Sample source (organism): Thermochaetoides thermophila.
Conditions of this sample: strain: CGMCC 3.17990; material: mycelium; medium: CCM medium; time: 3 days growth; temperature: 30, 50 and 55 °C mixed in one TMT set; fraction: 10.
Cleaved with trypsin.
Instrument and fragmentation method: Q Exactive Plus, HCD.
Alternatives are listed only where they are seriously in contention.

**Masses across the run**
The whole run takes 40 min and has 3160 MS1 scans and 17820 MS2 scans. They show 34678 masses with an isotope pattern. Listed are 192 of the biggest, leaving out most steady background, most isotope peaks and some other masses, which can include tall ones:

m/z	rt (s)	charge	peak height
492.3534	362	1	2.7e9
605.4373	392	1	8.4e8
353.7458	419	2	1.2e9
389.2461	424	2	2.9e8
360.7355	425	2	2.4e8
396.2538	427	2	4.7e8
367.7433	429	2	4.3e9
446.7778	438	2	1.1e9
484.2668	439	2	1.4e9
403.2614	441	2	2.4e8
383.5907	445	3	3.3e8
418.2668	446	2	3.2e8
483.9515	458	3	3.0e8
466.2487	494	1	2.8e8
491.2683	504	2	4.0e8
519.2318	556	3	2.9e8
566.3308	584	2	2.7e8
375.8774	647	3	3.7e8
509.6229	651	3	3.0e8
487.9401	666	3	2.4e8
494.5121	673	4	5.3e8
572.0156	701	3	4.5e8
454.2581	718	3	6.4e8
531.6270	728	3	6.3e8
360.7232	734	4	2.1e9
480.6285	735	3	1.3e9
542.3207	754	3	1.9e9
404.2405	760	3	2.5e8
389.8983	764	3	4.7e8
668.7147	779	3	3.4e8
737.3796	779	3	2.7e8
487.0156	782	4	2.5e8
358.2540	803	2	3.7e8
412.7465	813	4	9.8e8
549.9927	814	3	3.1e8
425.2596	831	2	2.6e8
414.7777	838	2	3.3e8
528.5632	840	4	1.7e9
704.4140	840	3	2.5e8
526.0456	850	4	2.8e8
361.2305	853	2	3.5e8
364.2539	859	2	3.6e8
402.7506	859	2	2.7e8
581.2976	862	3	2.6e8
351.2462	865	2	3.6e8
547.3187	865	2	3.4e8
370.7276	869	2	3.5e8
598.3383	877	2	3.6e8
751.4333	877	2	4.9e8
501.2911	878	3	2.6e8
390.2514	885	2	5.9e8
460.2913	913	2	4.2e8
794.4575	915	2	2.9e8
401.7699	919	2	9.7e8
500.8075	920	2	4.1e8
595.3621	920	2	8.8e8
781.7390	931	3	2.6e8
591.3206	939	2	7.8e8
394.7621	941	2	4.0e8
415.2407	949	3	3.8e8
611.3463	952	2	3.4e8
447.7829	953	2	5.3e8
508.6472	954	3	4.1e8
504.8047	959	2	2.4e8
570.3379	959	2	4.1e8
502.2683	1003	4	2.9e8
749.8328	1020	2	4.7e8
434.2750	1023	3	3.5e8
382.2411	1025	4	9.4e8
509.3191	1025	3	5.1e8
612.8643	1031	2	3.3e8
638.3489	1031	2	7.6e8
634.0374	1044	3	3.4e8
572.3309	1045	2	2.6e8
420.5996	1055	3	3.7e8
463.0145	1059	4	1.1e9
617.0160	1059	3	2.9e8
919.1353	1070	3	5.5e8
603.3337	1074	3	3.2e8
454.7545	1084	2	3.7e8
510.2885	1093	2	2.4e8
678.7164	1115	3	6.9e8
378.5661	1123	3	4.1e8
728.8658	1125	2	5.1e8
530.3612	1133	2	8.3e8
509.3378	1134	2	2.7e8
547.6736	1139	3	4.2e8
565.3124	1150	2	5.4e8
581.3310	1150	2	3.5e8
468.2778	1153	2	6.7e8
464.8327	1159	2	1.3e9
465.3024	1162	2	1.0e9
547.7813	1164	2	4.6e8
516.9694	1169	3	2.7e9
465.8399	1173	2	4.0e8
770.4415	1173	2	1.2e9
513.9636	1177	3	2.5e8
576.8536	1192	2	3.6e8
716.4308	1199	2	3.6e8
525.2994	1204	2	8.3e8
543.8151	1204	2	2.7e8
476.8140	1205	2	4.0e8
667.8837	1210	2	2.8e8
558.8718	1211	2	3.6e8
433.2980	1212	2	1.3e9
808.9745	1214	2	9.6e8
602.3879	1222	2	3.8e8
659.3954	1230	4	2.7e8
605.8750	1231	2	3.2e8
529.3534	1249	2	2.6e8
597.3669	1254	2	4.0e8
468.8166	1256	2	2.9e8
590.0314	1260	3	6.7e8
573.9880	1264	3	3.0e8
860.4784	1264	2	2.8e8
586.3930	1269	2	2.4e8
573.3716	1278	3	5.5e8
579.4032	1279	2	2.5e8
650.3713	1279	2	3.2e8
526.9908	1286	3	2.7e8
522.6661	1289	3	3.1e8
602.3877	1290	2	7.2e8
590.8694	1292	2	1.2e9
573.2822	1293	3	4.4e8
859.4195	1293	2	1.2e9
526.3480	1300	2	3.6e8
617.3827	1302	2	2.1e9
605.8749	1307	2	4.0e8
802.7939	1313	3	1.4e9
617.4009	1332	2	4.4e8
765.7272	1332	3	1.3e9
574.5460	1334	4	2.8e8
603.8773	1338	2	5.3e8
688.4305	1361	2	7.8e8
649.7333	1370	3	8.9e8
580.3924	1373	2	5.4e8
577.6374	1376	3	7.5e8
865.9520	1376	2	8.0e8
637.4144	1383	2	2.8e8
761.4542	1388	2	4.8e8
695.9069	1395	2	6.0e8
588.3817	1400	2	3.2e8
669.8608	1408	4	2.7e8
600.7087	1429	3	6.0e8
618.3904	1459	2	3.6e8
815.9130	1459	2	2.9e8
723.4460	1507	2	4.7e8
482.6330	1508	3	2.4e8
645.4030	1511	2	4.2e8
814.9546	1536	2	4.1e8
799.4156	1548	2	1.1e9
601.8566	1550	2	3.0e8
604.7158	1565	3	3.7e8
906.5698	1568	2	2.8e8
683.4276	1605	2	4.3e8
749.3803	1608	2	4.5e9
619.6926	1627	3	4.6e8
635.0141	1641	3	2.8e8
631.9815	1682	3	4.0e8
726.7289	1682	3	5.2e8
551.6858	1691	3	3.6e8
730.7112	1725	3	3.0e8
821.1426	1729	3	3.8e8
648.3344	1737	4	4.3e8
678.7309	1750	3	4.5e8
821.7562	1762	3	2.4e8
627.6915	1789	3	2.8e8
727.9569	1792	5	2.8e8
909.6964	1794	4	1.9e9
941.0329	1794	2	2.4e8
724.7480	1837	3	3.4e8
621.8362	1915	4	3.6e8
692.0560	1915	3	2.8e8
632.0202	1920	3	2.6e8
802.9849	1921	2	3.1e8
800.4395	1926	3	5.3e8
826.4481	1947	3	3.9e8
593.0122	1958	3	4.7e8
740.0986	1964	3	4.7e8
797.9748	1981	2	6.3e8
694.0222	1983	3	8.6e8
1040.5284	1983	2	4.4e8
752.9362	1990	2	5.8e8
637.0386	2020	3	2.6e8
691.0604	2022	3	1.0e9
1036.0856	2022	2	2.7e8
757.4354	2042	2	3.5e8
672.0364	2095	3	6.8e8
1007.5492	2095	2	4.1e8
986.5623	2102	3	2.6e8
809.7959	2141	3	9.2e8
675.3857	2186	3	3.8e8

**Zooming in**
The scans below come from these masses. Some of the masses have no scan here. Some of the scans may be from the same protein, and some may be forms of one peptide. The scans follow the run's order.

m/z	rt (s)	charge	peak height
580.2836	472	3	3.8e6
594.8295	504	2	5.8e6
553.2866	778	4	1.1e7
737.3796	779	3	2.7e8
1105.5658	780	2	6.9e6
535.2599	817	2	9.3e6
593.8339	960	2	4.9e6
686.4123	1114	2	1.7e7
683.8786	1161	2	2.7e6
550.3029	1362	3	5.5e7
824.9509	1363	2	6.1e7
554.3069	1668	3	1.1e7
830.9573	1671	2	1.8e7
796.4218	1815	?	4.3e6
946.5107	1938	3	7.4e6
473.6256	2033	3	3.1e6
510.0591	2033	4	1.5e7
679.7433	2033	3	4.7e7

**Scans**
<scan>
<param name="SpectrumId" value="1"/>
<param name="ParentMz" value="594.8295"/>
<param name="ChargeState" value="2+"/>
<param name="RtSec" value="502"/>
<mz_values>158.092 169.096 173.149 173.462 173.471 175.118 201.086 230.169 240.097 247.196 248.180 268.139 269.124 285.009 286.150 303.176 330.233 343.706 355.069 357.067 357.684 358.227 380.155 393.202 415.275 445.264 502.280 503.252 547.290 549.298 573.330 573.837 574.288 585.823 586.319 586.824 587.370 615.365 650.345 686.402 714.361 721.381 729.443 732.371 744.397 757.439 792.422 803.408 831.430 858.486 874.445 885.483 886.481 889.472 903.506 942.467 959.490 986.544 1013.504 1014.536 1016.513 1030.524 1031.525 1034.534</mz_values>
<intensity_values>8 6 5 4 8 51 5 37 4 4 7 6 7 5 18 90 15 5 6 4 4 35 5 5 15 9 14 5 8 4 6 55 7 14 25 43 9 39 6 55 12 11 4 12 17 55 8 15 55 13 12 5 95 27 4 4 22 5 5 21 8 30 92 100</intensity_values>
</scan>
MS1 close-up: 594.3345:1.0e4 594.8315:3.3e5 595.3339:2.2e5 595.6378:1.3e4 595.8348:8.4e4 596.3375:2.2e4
First choice: (+229.16)-QSGLAAEQR
Confidence: confident
Matched peaks:
| m/z | ion |
|---|---|
| 175.12 | y1 |
| 303.18 | y2 |
| 503.25 | y4 |
| 574.29 | y5 |
| 744.40 | y7 |
| 831.43 | y8 |
| 358.23 | b1 |
| 445.26 | b2 |
| 502.28 | b3 |
| 615.37 | b4 |
| 686.40 | b5 |
| 757.44 | b6 |
| 886.48 | b7 |
| 1014.54 | b8 |
| 158.09 | y1-NH3 |
| 286.15 | y2-NH3 |
| 330.23 | a1 |
| 587.37 | a4 |
| 729.44 | a6 |
| 858.49 | a7 |
| 986.54 | a8 |
| 585.82 | parent-H2O(2+) |
| 586.32 | parent-NH3(2+) |
| 201.09 | internal AE |
| 230.17 | whole tag |

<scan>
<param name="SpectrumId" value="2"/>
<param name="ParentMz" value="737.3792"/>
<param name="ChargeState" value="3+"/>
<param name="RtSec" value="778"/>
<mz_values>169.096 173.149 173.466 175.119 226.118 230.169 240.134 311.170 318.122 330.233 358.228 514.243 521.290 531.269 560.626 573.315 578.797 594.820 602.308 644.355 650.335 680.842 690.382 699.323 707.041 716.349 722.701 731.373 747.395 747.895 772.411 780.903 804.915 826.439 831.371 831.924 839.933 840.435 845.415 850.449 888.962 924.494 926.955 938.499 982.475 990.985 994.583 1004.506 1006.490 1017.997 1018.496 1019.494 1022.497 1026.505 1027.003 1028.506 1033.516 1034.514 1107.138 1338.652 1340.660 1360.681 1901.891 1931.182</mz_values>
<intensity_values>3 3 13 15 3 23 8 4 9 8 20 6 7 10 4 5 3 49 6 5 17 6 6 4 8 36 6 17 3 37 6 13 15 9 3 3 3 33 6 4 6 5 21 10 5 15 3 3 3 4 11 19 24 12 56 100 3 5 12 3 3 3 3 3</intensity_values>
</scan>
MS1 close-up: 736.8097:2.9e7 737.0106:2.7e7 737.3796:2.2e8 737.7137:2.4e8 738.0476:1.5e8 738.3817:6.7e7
First choice: (+229.16)-QYEVTGDK(+229.16)DNAPVC(+57.02)R
Confidence: confident
Matched peaks:
| m/z | ion |
|---|---|
| 175.12 | y1 |
| 531.27 | y4 |
| 602.31 | y5 |
| 716.35 | y6 |
| 831.37 | y7 |
| 594.82 | y8(2+) |
| 1360.68 | y10 |
| 680.84 | y10(2+) |
| 731.37 | y11(2+) |
| 780.90 | y12(2+) |
| 845.42 | y13(2+) |
| 926.96 | y14(2+) |
| 358.23 | b1 |
| 521.29 | b2 |
| 650.34 | b3 |
| 850.45 | b5 |
| 1022.50 | b7 |
| 690.38 | b8(2+) |
| 747.90 | b9(2+) |
| 804.92 | b10(2+) |
| 840.44 | b11(2+) |
| 888.96 | b12(2+) |
| 938.50 | b13(2+) |
| 318.12 | y2-NH3 |
| 514.24 | y4-NH3 |
| 699.32 | y6-NH3 |
| 831.92 | b11-NH3(2+) |
| 330.23 | a1 |
| 169.10 | internal AP |
| 230.17 | whole tag |

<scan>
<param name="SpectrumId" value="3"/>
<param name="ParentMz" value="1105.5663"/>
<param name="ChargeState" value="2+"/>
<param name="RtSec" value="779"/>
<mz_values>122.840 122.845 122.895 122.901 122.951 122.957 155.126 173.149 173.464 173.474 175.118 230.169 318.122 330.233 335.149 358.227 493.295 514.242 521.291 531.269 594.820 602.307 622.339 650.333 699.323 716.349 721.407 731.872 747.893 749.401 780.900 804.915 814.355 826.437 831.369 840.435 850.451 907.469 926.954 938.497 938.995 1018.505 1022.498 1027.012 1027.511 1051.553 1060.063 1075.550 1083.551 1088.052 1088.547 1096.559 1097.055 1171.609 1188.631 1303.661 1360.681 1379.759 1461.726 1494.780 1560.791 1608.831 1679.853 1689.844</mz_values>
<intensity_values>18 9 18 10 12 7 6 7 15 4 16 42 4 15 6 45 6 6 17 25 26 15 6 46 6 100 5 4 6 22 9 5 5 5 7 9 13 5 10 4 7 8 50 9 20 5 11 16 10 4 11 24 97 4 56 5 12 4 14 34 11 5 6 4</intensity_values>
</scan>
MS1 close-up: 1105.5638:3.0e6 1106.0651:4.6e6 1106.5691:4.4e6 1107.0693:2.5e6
The same neutral mass as scan 2, in a different charge state and at about the same time. Shared peaks include that scan's y4, y5, y6, y7, y8(2+), y10, y12(2+) and y14(2+).
First choice: (+229.16)-QYEVTGDK(+229.16)DNAPVC(+57.02)R
Confidence: confident
Matched peaks:
| m/z | ion |
|---|---|
| 175.12 | y1 |
| 335.15 | y2 |
| 531.27 | y4 |
| 602.31 | y5 |
| 716.35 | y6 |
| 831.37 | y7 |
| 1188.63 | y8 |
| 594.82 | y8(2+) |
| 1303.66 | y9 |
| 1360.68 | y10 |
| 1461.73 | y11 |
| 1560.79 | y12 |
| 780.90 | y12(2+) |
| 1689.84 | y13 |
| 926.95 | y14(2+) |
| 358.23 | b1 |
| 521.29 | b2 |
| 650.33 | b3 |
| 749.40 | b4 |
| 850.45 | b5 |
| 907.47 | b6 |
| 1022.50 | b7 |
| 1379.76 | b8 |
| 1494.78 | b9 |
| 747.89 | b9(2+) |
| 1608.83 | b10 |
| 804.92 | b10(2+) |
| 1679.85 | b11 |
| 840.44 | b11(2+) |
| 938.50 | b13(2+) |
| 1018.51 | b14(2+) |
| 318.12 | y2-NH3 |
| 514.24 | y4-NH3 |
| 699.32 | y6-NH3 |
| 814.36 | y7-NH3 |
| 1171.61 | y8-NH3 |
| 330.23 | a1 |
| 493.30 | a2 |
| 622.34 | a3 |
| 721.41 | a4 |
| 1096.56 | parent-H2O(2+) |
| 1097.06 | parent-NH3(2+) |
| 230.17 | whole tag |
| 939.00 | b13(2+) isotope |

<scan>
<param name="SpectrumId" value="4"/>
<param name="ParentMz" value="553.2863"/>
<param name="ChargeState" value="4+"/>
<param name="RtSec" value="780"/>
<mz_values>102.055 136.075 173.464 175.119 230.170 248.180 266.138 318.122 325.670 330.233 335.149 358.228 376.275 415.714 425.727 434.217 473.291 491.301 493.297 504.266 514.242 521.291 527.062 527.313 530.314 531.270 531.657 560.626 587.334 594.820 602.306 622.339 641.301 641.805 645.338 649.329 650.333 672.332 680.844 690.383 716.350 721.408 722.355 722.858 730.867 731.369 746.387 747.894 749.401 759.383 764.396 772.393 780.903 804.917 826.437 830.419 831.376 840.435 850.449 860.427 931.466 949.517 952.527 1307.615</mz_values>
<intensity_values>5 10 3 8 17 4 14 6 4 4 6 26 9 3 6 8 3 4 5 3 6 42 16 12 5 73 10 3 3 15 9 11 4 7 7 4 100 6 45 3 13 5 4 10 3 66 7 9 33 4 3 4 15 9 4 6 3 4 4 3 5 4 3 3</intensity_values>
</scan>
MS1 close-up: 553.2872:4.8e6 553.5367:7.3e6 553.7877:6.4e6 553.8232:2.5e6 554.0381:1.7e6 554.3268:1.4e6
The same neutral mass as scan 2, at another charge and at about the same time. Recurring here: scan 2's y4, y5, y6, y7, y8(2+), y10(2+), y11(2+) and y12(2+).
First choice: (+229.16)-QYEVTGDK(+229.16)DNAPVC(+57.02)R
Confidence: confident
Matched peaks:
| m/z | ion |
|---|---|
| 175.12 | y1 |
| 335.15 | y2 |
| 434.22 | y3 |
| 531.27 | y4 |
| 266.14 | y4(2+) |
| 602.31 | y5 |
| 716.35 | y6 |
| 831.38 | y7 |
| 594.82 | y8(2+) |
| 680.84 | y10(2+) |
| 731.37 | y11(2+) |
| 780.90 | y12(2+) |
| 358.23 | b1 |
| 521.29 | b2 |
| 650.33 | b3 |
| 749.40 | b4 |
| 850.45 | b5 |
| 690.38 | b8(2+) |
| 747.89 | b9(2+) |
| 804.92 | b10(2+) |
| 840.44 | b11(2+) |
| 318.12 | y2-NH3 |
| 514.24 | y4-NH3 |
| 672.33 | y10-NH3(2+) |
| 722.86 | y11-NH3(2+) |
| 772.39 | y12-NH3(2+) |
| 504.27 | b2-NH3 |
| 330.23 | a1 |
| 493.30 | a2 |
| 622.34 | a3 |
| 721.41 | a4 |
| 473.29 | internal DK(+229.16) |
| 530.31 | internal GDK(+229.16) |
| 587.33 | internal K(+229.16)DN |
| 645.34 | internal GDK(+229.16)D |
| 102.06 | immonium E |
| 136.08 | immonium Y |
| 230.17 | whole tag |

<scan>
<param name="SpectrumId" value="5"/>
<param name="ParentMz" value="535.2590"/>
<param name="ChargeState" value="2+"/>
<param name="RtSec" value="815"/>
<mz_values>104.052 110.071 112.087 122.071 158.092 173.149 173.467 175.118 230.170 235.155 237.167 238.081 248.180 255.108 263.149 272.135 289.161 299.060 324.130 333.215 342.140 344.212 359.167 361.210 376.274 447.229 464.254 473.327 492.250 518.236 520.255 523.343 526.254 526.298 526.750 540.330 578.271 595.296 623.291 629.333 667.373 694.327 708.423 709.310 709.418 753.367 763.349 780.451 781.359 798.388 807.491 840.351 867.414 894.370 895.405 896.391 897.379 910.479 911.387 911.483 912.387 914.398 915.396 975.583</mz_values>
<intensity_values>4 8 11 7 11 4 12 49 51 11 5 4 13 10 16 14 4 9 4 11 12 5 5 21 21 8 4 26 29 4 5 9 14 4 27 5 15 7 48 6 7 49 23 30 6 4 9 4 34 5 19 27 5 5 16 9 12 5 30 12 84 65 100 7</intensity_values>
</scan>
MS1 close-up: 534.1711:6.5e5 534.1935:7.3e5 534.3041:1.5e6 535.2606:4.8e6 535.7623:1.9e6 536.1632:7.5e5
First choice: (+229.16)-MMMASNR
Confidence: confident
Matched peaks:
| m/z | ion |
|---|---|
| 175.12 | y1 |
| 289.16 | y2 |
| 447.23 | y4 |
| 578.27 | y5 |
| 709.31 | y6 |
| 361.21 | b1 |
| 492.25 | b2 |
| 623.29 | b3 |
| 694.33 | b4 |
| 781.36 | b5 |
| 895.41 | b6 |
| 158.09 | y1-NH3 |
| 272.14 | y2-NH3 |
| 359.17 | y3-NH3 |
| 763.35 | b5-H2O |
| 333.22 | a1 |
| 464.25 | a2 |
| 595.30 | a3 |
| 753.37 | a5 |
| 526.25 | parent-H2O(2+) |
| 526.75 | parent-NH3(2+) |
| 104.05 | immonium M |
| 112.09 | immonium R-NH3 |
| 230.17 | whole tag |

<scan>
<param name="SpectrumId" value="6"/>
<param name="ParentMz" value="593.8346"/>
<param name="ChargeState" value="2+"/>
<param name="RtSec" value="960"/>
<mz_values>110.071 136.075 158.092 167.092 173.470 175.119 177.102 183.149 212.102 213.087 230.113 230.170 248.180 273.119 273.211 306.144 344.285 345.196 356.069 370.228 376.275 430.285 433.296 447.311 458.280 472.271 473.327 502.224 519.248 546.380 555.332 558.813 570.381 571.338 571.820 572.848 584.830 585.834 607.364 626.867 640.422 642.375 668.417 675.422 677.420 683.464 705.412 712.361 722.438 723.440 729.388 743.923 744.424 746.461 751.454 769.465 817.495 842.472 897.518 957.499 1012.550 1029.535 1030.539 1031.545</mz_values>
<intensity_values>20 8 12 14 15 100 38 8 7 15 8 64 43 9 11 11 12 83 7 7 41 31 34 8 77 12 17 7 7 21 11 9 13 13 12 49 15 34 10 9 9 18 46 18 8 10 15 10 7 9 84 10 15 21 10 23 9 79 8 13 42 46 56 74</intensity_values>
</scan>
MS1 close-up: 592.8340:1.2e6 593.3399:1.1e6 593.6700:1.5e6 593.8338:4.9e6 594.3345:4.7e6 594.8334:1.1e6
First choice: (+229.16)-DIPLTQDR
Confidence: confident
Matched peaks:
| m/z | ion |
|---|---|
| 175.12 | y1 |
| 519.25 | y4 |
| 729.39 | y6 |
| 842.47 | y7 |
| 345.20 | b1 |
| 458.28 | b2 |
| 555.33 | b3 |
| 668.42 | b4 |
| 769.47 | b5 |
| 897.52 | b6 |
| 1012.55 | b7 |
| 158.09 | y1-NH3 |
| 273.12 | y2-NH3 |
| 502.22 | y4-NH3 |
| 712.36 | y6-NH3 |
| 751.45 | b5-H2O |
| 430.29 | a2 |
| 640.42 | a4 |
| 584.83 | parent-H2O(2+) |
| 212.10 | internal TQ-H2O |
| 230.11 | internal TQ |
| 230.17 | whole tag |

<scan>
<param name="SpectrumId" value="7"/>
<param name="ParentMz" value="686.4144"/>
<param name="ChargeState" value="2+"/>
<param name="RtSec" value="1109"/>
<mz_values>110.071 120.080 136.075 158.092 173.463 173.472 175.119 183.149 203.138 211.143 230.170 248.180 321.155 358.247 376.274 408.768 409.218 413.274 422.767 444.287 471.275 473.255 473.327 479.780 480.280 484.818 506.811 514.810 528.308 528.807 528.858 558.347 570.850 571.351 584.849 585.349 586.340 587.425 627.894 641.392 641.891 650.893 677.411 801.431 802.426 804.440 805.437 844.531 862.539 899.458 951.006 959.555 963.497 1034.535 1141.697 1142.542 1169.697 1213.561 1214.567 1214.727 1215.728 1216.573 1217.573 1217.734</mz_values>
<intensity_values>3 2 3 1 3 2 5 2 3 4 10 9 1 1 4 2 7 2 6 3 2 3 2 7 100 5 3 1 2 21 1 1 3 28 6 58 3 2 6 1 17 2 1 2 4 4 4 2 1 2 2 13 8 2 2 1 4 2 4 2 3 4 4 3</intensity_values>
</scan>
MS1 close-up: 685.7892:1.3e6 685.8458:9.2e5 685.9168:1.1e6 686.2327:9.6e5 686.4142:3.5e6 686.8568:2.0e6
First choice: (+229.16)-K(+229.16)QEDPLIA
Confidence: confident
Matched peaks:
| m/z | ion |
|---|---|
| 203.14 | y2 |
| 413.27 | y4 |
| 587.43 | b1 |
| 844.53 | b3 |
| 959.56 | b4 |
| 480.28 | b4(2+) |
| 528.81 | b5(2+) |
| 1169.70 | b6 |
| 585.35 | b6(2+) |
| 641.89 | b7(2+) |
| 471.28 | b4-H2O(2+) |
| 1141.70 | a6 |
| 677.41 | parent-H2O(2+) |
| 183.15 | internal PL-CO |
| 211.14 | internal PL |
| 230.17 | whole tag |
Probably mixed in: (+229.16)-GGEIVYDAYR, 2+, precursor 686.36. Ions: y1 175.12, y3 409.22, b3 473.26, b4 586.34, y7 899.46, b7 963.50, b8 1034.54

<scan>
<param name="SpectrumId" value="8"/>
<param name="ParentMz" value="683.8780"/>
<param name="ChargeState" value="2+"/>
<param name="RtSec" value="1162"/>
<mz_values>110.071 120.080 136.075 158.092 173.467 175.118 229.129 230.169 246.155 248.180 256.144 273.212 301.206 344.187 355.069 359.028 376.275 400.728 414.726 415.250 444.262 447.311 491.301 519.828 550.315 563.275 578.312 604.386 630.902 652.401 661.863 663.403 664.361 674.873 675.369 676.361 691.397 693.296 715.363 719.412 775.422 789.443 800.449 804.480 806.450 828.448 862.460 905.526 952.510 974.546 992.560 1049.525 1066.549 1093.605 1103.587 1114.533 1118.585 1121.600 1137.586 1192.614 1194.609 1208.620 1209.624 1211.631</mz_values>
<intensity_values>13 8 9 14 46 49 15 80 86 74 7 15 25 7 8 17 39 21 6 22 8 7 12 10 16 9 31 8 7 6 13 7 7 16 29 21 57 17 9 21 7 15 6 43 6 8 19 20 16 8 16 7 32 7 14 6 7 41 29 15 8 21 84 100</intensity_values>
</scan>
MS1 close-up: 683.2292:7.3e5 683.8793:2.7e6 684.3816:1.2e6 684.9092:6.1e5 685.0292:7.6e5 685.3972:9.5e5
First choice: (+229.16)-ANYLLTSEAR
Confidence: confident
Matched peaks:
| m/z | ion |
|---|---|
| 175.12 | y1 |
| 246.16 | y2 |
| 563.28 | y5 |
| 676.36 | y6 |
| 789.44 | y7 |
| 952.51 | y8 |
| 1066.55 | y9 |
| 301.21 | b1 |
| 415.25 | b2 |
| 578.31 | b3 |
| 691.40 | b4 |
| 804.48 | b5 |
| 905.53 | b6 |
| 992.56 | b7 |
| 1121.60 | b8 |
| 158.09 | y1-NH3 |
| 229.13 | y2-NH3 |
| 1049.53 | y9-NH3 |
| 974.55 | b7-H2O |
| 1103.59 | b8-H2O |
| 273.21 | a1 |
| 550.32 | a3 |
| 663.40 | a4 |
| 1093.61 | a8 |
| 674.87 | parent-H2O(2+) |
| 675.37 | parent-NH3(2+) |
| 136.08 | immonium Y |
| 230.17 | whole tag |

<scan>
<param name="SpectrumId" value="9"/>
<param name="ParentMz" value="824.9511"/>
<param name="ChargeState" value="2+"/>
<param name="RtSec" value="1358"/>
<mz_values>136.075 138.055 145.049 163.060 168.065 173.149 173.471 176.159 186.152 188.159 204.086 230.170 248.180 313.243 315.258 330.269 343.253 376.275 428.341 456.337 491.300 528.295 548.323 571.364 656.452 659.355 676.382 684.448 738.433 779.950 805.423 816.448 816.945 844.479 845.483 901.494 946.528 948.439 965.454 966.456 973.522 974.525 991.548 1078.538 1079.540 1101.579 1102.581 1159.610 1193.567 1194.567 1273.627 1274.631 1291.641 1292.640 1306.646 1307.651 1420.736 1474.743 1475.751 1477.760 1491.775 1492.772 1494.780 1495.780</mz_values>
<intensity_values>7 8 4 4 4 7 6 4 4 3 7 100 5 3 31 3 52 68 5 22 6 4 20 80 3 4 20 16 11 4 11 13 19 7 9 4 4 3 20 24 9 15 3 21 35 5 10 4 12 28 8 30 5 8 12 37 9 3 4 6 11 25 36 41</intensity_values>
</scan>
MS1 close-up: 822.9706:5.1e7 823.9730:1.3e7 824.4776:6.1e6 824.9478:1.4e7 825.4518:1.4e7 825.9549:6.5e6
First choice: (+229.16)-IIDIC(+57.02)EQGDK(+229.16)
Confidence: confident
Matched peaks:
| m/z | ion |
|---|---|
| 376.28 | y1 |
| 491.30 | y2 |
| 548.32 | y3 |
| 676.38 | y4 |
| 805.42 | y5 |
| 965.45 | y6 |
| 1078.54 | y7 |
| 1193.57 | y8 |
| 1306.65 | y9 |
| 343.25 | b1 |
| 456.34 | b2 |
| 571.36 | b3 |
| 684.45 | b4 |
| 844.48 | b5 |
| 973.52 | b6 |
| 1101.58 | b7 |
| 1273.63 | b9 |
| 659.36 | y4-NH3 |
| 315.26 | a1 |
| 428.34 | a2 |
| 656.45 | a4 |
| 230.17 | whole tag |
| 966.46 | y6 isotope |

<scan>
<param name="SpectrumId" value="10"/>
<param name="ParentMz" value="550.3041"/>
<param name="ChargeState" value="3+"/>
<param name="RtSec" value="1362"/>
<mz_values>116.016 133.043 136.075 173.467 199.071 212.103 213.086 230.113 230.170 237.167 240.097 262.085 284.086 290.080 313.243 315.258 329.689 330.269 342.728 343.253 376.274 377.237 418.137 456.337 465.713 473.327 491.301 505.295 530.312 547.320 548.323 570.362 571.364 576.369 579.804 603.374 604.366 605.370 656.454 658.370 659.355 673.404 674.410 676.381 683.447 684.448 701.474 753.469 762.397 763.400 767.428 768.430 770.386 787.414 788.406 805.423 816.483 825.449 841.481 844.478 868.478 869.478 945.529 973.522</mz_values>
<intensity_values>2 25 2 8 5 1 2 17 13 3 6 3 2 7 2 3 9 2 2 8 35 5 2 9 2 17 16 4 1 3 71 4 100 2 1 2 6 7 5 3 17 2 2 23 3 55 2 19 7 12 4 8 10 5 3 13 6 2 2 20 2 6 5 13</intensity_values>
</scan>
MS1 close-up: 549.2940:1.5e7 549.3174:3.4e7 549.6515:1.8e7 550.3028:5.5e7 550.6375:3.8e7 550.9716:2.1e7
The same neutral mass as scan 9, at another charge and at about the same time. The peaks in common include that scan's b4, b5, b6, y1, y2, y3, y4 and y5.
First choice: (+229.16)-IIDIC(+57.02)EQGDK(+229.16)
Confidence: confident
Matched peaks:
| m/z | ion |
|---|---|
| 376.27 | y1 |
| 491.30 | y2 |
| 548.32 | y3 |
| 676.38 | y4 |
| 805.42 | y5 |
| 343.25 | b1 |
| 456.34 | b2 |
| 571.36 | b3 |
| 684.45 | b4 |
| 844.48 | b5 |
| 973.52 | b6 |
| 530.31 | y3-H2O |
| 658.37 | y4-H2O |
| 659.36 | y4-NH3 |
| 329.69 | y4-H2O(2+) |
| 787.41 | y5-H2O |
| 315.26 | a1 |
| 656.45 | a4 |
| 816.48 | a5 |
| 945.53 | a6 |
| 262.09 | internal C(+57.02)E-CO |
| 290.08 | internal C(+57.02)E |
| 418.14 | internal C(+57.02)EQ |
| 133.04 | immonium C(cam) |
| 230.17 | whole tag |

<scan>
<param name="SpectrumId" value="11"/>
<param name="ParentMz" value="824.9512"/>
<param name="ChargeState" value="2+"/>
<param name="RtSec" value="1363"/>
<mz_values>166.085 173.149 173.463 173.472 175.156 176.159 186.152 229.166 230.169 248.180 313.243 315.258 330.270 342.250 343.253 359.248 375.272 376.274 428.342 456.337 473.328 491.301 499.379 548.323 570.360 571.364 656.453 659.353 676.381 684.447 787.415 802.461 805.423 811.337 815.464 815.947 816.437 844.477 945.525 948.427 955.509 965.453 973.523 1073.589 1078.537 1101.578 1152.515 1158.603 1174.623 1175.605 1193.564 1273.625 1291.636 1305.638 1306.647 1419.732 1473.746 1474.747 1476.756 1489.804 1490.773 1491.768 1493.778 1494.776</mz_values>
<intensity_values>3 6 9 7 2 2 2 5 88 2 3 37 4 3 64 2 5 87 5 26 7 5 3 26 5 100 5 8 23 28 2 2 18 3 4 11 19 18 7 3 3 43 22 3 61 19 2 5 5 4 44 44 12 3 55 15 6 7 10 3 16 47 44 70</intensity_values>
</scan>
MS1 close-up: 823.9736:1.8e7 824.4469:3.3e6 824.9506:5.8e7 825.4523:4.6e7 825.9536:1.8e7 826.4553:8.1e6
Same precursor as scan 9 and at about the same time. Shared peaks include scan 9's y2, y3, y4, y5, y6, y7, y8 and y9.
First choice: (+229.16)-IIDIC(+57.02)EQGDK(+229.16)
Confidence: confident
Matched peaks:
| m/z | ion |
|---|---|
| 376.27 | y1 |
| 491.30 | y2 |
| 548.32 | y3 |
| 676.38 | y4 |
| 805.42 | y5 |
| 965.45 | y6 |
| 1078.54 | y7 |
| 1193.56 | y8 |
| 1306.65 | y9 |
| 343.25 | b1 |
| 456.34 | b2 |
| 571.36 | b3 |
| 684.45 | b4 |
| 844.48 | b5 |
| 973.52 | b6 |
| 1101.58 | b7 |
| 1158.60 | b8 |
| 1273.63 | b9 |
| 359.25 | y1-NH3 |
| 659.35 | y4-NH3 |
| 787.42 | y5-H2O |
| 948.43 | y6-NH3 |
| 955.51 | b6-H2O |
| 315.26 | a1 |
| 428.34 | a2 |
| 656.45 | a4 |
| 945.53 | a6 |
| 1073.59 | a7 |
| 815.95 | parent-H2O(2+) |
| 816.44 | parent-NH3(2+) |
| 230.17 | whole tag |

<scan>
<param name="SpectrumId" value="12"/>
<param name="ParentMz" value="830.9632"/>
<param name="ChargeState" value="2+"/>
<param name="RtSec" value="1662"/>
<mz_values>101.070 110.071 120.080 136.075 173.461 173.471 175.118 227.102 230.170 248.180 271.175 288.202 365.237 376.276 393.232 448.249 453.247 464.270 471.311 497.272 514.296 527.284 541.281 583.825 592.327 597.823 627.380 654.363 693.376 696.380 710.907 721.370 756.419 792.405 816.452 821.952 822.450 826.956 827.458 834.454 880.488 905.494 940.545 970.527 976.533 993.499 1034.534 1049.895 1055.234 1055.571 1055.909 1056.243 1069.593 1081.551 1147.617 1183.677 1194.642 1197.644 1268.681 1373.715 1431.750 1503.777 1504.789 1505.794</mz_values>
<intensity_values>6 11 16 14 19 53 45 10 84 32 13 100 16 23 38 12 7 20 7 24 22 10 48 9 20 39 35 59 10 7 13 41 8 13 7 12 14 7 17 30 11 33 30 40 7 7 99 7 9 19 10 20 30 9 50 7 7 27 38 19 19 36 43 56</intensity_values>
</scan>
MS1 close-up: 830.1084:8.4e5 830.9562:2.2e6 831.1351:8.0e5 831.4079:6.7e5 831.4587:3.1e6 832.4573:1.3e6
First choice: (+229.16)-YAQELAEIPEIR
Confidence: probable
Matched peaks:
| m/z | ion |
|---|---|
| 175.12 | y1 |
| 288.20 | y2 |
| 514.30 | y4 |
| 627.38 | y5 |
| 756.42 | y6 |
| 827.46 | y7 |
| 940.55 | y8 |
| 1069.59 | y9 |
| 1197.64 | y10 |
| 1268.68 | y11 |
| 393.23 | b1 |
| 464.27 | b2 |
| 592.33 | b3 |
| 721.37 | b4 |
| 834.45 | b5 |
| 905.49 | b6 |
| 1034.53 | b7 |
| 1147.62 | b8 |
| 1373.72 | b10 |
| 271.18 | y2-NH3 |
| 497.27 | y4-NH3 |
| 365.24 | a1 |
| 693.38 | a4 |
| 821.95 | parent-H2O(2+) |
| 822.45 | parent-NH3(2+) |
| 227.10 | internal PE |
| 101.07 | immonium Q |
| 136.08 | immonium Y |
| 230.17 | whole tag |

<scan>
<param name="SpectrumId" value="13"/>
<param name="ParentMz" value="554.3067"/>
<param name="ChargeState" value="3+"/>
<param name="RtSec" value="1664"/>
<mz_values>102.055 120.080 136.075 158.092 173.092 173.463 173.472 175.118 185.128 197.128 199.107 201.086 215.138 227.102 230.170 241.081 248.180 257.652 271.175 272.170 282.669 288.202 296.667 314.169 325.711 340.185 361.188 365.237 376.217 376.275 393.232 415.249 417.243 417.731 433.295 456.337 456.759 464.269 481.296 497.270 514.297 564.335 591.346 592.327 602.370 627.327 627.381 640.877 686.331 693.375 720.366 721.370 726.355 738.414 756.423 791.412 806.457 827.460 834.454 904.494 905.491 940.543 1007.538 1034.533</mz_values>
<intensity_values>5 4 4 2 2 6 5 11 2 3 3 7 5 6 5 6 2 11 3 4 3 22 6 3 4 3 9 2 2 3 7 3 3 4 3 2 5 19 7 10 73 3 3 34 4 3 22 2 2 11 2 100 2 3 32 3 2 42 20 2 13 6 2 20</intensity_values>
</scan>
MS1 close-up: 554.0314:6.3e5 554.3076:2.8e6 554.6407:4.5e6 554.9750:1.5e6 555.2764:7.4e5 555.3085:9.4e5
Same neutral mass as scan 12, at another charge and at about the same time. Shared peaks include scan 12's b7, y1, y2, y4, y5, y6, y7 and y8.
First choice: (+229.16)-YAQELAEIPEIR
Confidence: confident
Matched peaks:
| m/z | ion |
|---|---|
| 175.12 | y1 |
| 288.20 | y2 |
| 417.24 | y3 |
| 514.30 | y4 |
| 257.65 | y4(2+) |
| 627.38 | y5 |
| 756.42 | y6 |
| 827.46 | y7 |
| 940.54 | y8 |
| 393.23 | b1 |
| 464.27 | b2 |
| 592.33 | b3 |
| 721.37 | b4 |
| 834.45 | b5 |
| 905.49 | b6 |
| 1034.53 | b7 |
| 158.09 | y1-NH3 |
| 271.18 | y2-NH3 |
| 497.27 | y4-NH3 |
| 738.41 | y6-H2O |
| 365.24 | a1 |
| 564.34 | a3 |
| 693.38 | a4 |
| 806.46 | a5 |
| 173.09 | internal AE-CO |
| 185.13 | internal LA |
| 199.11 | internal PE-CO |
| 201.09 | internal AE |
| 227.10 | internal PE |
| 314.17 | internal ELA |
| 340.19 | internal EIP |
| 102.06 | immonium E |
| 136.08 | immonium Y |
| 230.17 | whole tag |

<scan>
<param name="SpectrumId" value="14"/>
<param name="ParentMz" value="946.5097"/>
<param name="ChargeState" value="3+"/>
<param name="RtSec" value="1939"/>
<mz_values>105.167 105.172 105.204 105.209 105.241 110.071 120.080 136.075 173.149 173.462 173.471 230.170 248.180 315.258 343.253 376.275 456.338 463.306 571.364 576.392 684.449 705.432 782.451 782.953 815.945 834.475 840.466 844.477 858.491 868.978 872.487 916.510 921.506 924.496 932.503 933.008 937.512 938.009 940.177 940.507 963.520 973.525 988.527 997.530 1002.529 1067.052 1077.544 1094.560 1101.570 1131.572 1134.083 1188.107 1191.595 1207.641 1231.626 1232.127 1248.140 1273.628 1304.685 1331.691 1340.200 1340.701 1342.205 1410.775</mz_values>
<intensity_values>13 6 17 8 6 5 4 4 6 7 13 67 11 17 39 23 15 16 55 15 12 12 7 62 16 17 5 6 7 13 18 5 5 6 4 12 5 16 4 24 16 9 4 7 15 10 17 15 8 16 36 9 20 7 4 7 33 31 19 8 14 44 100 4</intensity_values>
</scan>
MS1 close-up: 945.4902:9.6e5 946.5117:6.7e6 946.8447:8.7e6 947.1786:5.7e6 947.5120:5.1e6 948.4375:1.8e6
Against scan 10, the neutral mass is about 1188.62 Da heavier. The peaks in common include that scan's b1, b2, b3, b4, b5, b6 and y1.
First choice: (+229.16)-IIDIC(+57.02)EQGDK(+229.16)LMEEELSK(+229.16)
Confidence: confident
Matched peaks:
| m/z | ion |
|---|---|
| 376.28 | y1 |
| 463.31 | y2 |
| 576.39 | y3 |
| 705.43 | y4 |
| 834.48 | y5 |
| 963.52 | y6 |
| 1094.56 | y7 |
| 1207.64 | y8 |
| 782.95 | y9(2+) |
| 840.47 | y10(2+) |
| 868.98 | y11(2+) |
| 933.01 | y12(2+) |
| 997.53 | y13(2+) |
| 1077.54 | y14(2+) |
| 1134.08 | y15(2+) |
| 1191.60 | y16(2+) |
| 1248.14 | y17(2+) |
| 343.25 | b1 |
| 456.34 | b2 |
| 571.36 | b3 |
| 684.45 | b4 |
| 844.48 | b5 |
| 973.53 | b6 |
| 1101.57 | b7 |
| 1273.63 | b9 |
| 815.95 | b10(2+) |
| 872.49 | b11(2+) |
| 938.01 | b12(2+) |
| 1002.53 | b13(2+) |
| 1067.05 | b14(2+) |
| 1131.57 | b15(2+) |
| 1188.11 | b16(2+) |
| 1231.63 | b17(2+) |
| 924.50 | y12-NH3(2+) |
| 988.53 | y13-H2O(2+) |
| 315.26 | a1 |
| 940.51 | parent-H2O(3+) |
| 230.17 | whole tag |
| 1232.13 | b17(2+) isotope |

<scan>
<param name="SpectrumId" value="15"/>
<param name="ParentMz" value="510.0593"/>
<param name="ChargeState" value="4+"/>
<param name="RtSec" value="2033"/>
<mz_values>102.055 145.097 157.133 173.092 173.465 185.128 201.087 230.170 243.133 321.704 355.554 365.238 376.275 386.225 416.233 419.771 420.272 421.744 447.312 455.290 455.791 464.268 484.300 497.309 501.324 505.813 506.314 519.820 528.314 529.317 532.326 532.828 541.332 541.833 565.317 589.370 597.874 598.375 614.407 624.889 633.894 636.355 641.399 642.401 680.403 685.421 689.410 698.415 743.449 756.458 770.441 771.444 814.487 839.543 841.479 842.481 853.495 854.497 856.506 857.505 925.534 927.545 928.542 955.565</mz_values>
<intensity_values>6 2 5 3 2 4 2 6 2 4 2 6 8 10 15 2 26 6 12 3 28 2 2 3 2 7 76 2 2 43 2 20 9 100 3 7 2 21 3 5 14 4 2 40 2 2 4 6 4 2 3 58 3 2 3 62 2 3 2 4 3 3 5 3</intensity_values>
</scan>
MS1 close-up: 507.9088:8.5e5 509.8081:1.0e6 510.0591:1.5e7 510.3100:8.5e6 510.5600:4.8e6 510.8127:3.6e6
First choice: (+229.16)-VAELEAAM(+15.99)RK(+229.16)SK(+229.16) picked at isotope +1
Confidence: confident
Matched peaks:
| m/z | ion |
|---|---|
| 376.28 | y1 |
| 597.87 | y6(2+) |
| 854.50 | y11(2+) |
| 529.32 | b3 |
| 642.40 | b4 |
| 771.44 | b5 |
| 842.48 | b6 |
| 501.32 | a3 |
| 614.41 | a4 |
| 743.45 | a5 |
| 814.49 | a6 |
| 102.06 | immonium E |
| 230.17 | whole tag |
| 598.38 | y6(2+) isotope |

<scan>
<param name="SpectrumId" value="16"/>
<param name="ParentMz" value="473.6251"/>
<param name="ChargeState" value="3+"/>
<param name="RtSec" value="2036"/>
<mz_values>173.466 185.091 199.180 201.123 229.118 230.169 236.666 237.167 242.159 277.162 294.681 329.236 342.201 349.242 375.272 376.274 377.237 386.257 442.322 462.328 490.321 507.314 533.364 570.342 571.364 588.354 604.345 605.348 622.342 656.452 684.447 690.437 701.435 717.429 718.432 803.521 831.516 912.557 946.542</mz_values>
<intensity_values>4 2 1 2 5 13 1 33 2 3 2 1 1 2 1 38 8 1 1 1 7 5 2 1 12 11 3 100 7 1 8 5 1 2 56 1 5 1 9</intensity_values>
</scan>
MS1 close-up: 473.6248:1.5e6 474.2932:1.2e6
First choice: (+229.16)-FLDLLDPK(+229.16)
Confidence: confident
Matched peaks:
| m/z | ion |
|---|---|
| 376.27 | y1 |
| 237.17 | y2(2+) |
| 588.35 | y3 |
| 294.68 | y3(2+) |
| 701.44 | y4 |
| 377.24 | b1 |
| 490.32 | b2 |
| 605.35 | b3 |
| 718.43 | b4 |
| 831.52 | b5 |
| 946.54 | b6 |
| 570.34 | y3-H2O |
| 349.24 | a1 |
| 462.33 | a2 |
| 690.44 | a4 |
| 803.52 | a5 |
| 201.12 | internal LD-CO |
| 229.12 | internal LD |
| 342.20 | internal LDL |
| 230.17 | whole tag |

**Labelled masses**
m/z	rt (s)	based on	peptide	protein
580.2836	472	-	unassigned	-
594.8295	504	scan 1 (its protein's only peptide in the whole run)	(+229.16)-QSGLAAEQR	Putative GTPase-activating protein (G0S1T0) (rests on one peptide)
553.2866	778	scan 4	(+229.16)-QYEVTGDK(+229.16)DNAPVC(+57.02)R	Putative curved DNA-binding protein (G0S4S7)
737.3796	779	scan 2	(+229.16)-QYEVTGDK(+229.16)DNAPVC(+57.02)R	Putative curved DNA-binding protein (G0S4S7)
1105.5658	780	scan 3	(+229.16)-QYEVTGDK(+229.16)DNAPVC(+57.02)R	Putative curved DNA-binding protein (G0S4S7)
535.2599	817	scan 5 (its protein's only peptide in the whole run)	(+229.16)-MMMASNR	Translocon Sec61/SecY plug domain-containing protein (G0SHC8) (rests on one peptide)
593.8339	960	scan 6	(+229.16)-DIPLTQDR	Phosphoinositide phospholipase C (G0S1B2)
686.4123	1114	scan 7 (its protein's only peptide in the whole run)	(+229.16)-K(+229.16)QEDPLIA	Translation initiation factor eIF2B subunit delta (G0S811) (rests on one peptide)
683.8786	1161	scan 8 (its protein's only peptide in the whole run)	(+229.16)-ANYLLTSEAR	Pre-mRNA-splicing factor (G0SFN9) (rests on one peptide)
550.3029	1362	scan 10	(+229.16)-IIDIC(+57.02)EQGDK(+229.16)	Putative curved DNA-binding protein (G0S4S7)
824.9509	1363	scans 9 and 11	(+229.16)-IIDIC(+57.02)EQGDK(+229.16)	Putative curved DNA-binding protein (G0S4S7)
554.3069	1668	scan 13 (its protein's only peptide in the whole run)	(+229.16)-YAQELAEIPEIR	Coatomer subunit gamma (G0S125) (rests on one peptide)
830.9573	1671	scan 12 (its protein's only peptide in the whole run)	(+229.16)-YAQELAEIPEIR	Coatomer subunit gamma (G0S125) (rests on one peptide)
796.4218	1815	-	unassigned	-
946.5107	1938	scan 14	(+229.16)-IIDIC(+57.02)EQGDK(+229.16)LMEEELSK(+229.16)	Putative curved DNA-binding protein (G0S4S7)
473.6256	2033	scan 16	(+229.16)-FLDLLDPK(+229.16)	Phosphoinositide phospholipase C (G0S1B2)
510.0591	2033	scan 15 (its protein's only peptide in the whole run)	(+229.16)-VAELEAAM(+15.99)RK(+229.16)SK(+229.16) picked at isotope +1	Putative GTPase-activating protein (G0S1T0) (rests on one peptide)
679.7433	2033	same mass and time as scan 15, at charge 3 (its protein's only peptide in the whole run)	(+229.16)-VAELEAAM(+15.99)RK(+229.16)SK(+229.16) picked at isotope +1	Putative GTPase-activating protein (G0S1T0) (rests on one peptide)

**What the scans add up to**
- Scans 1 and 15: 2 peptides of Putative GTPase-activating protein (CTHT_0014700, G0S1T0, Chaetomium thermophilum). These scans cover residues 154-174 of its 710 residues.
- Scans 2, 3, 4, 9, 10, 11 and 14: 3 peptides of Putative curved DNA-binding protein (CTHT_0023380, G0S4S7, Chaetomium thermophilum). These scans cover residues 45-62 and 322-336 of its 415 residues.
- Scans 6 and 16: 2 peptides of Phosphoinositide phospholipase C (CTHT_0012980, G0S1B2, Chaetomium thermophilum). These scans cover residues 113-120 and 658-665 of its 685 residues.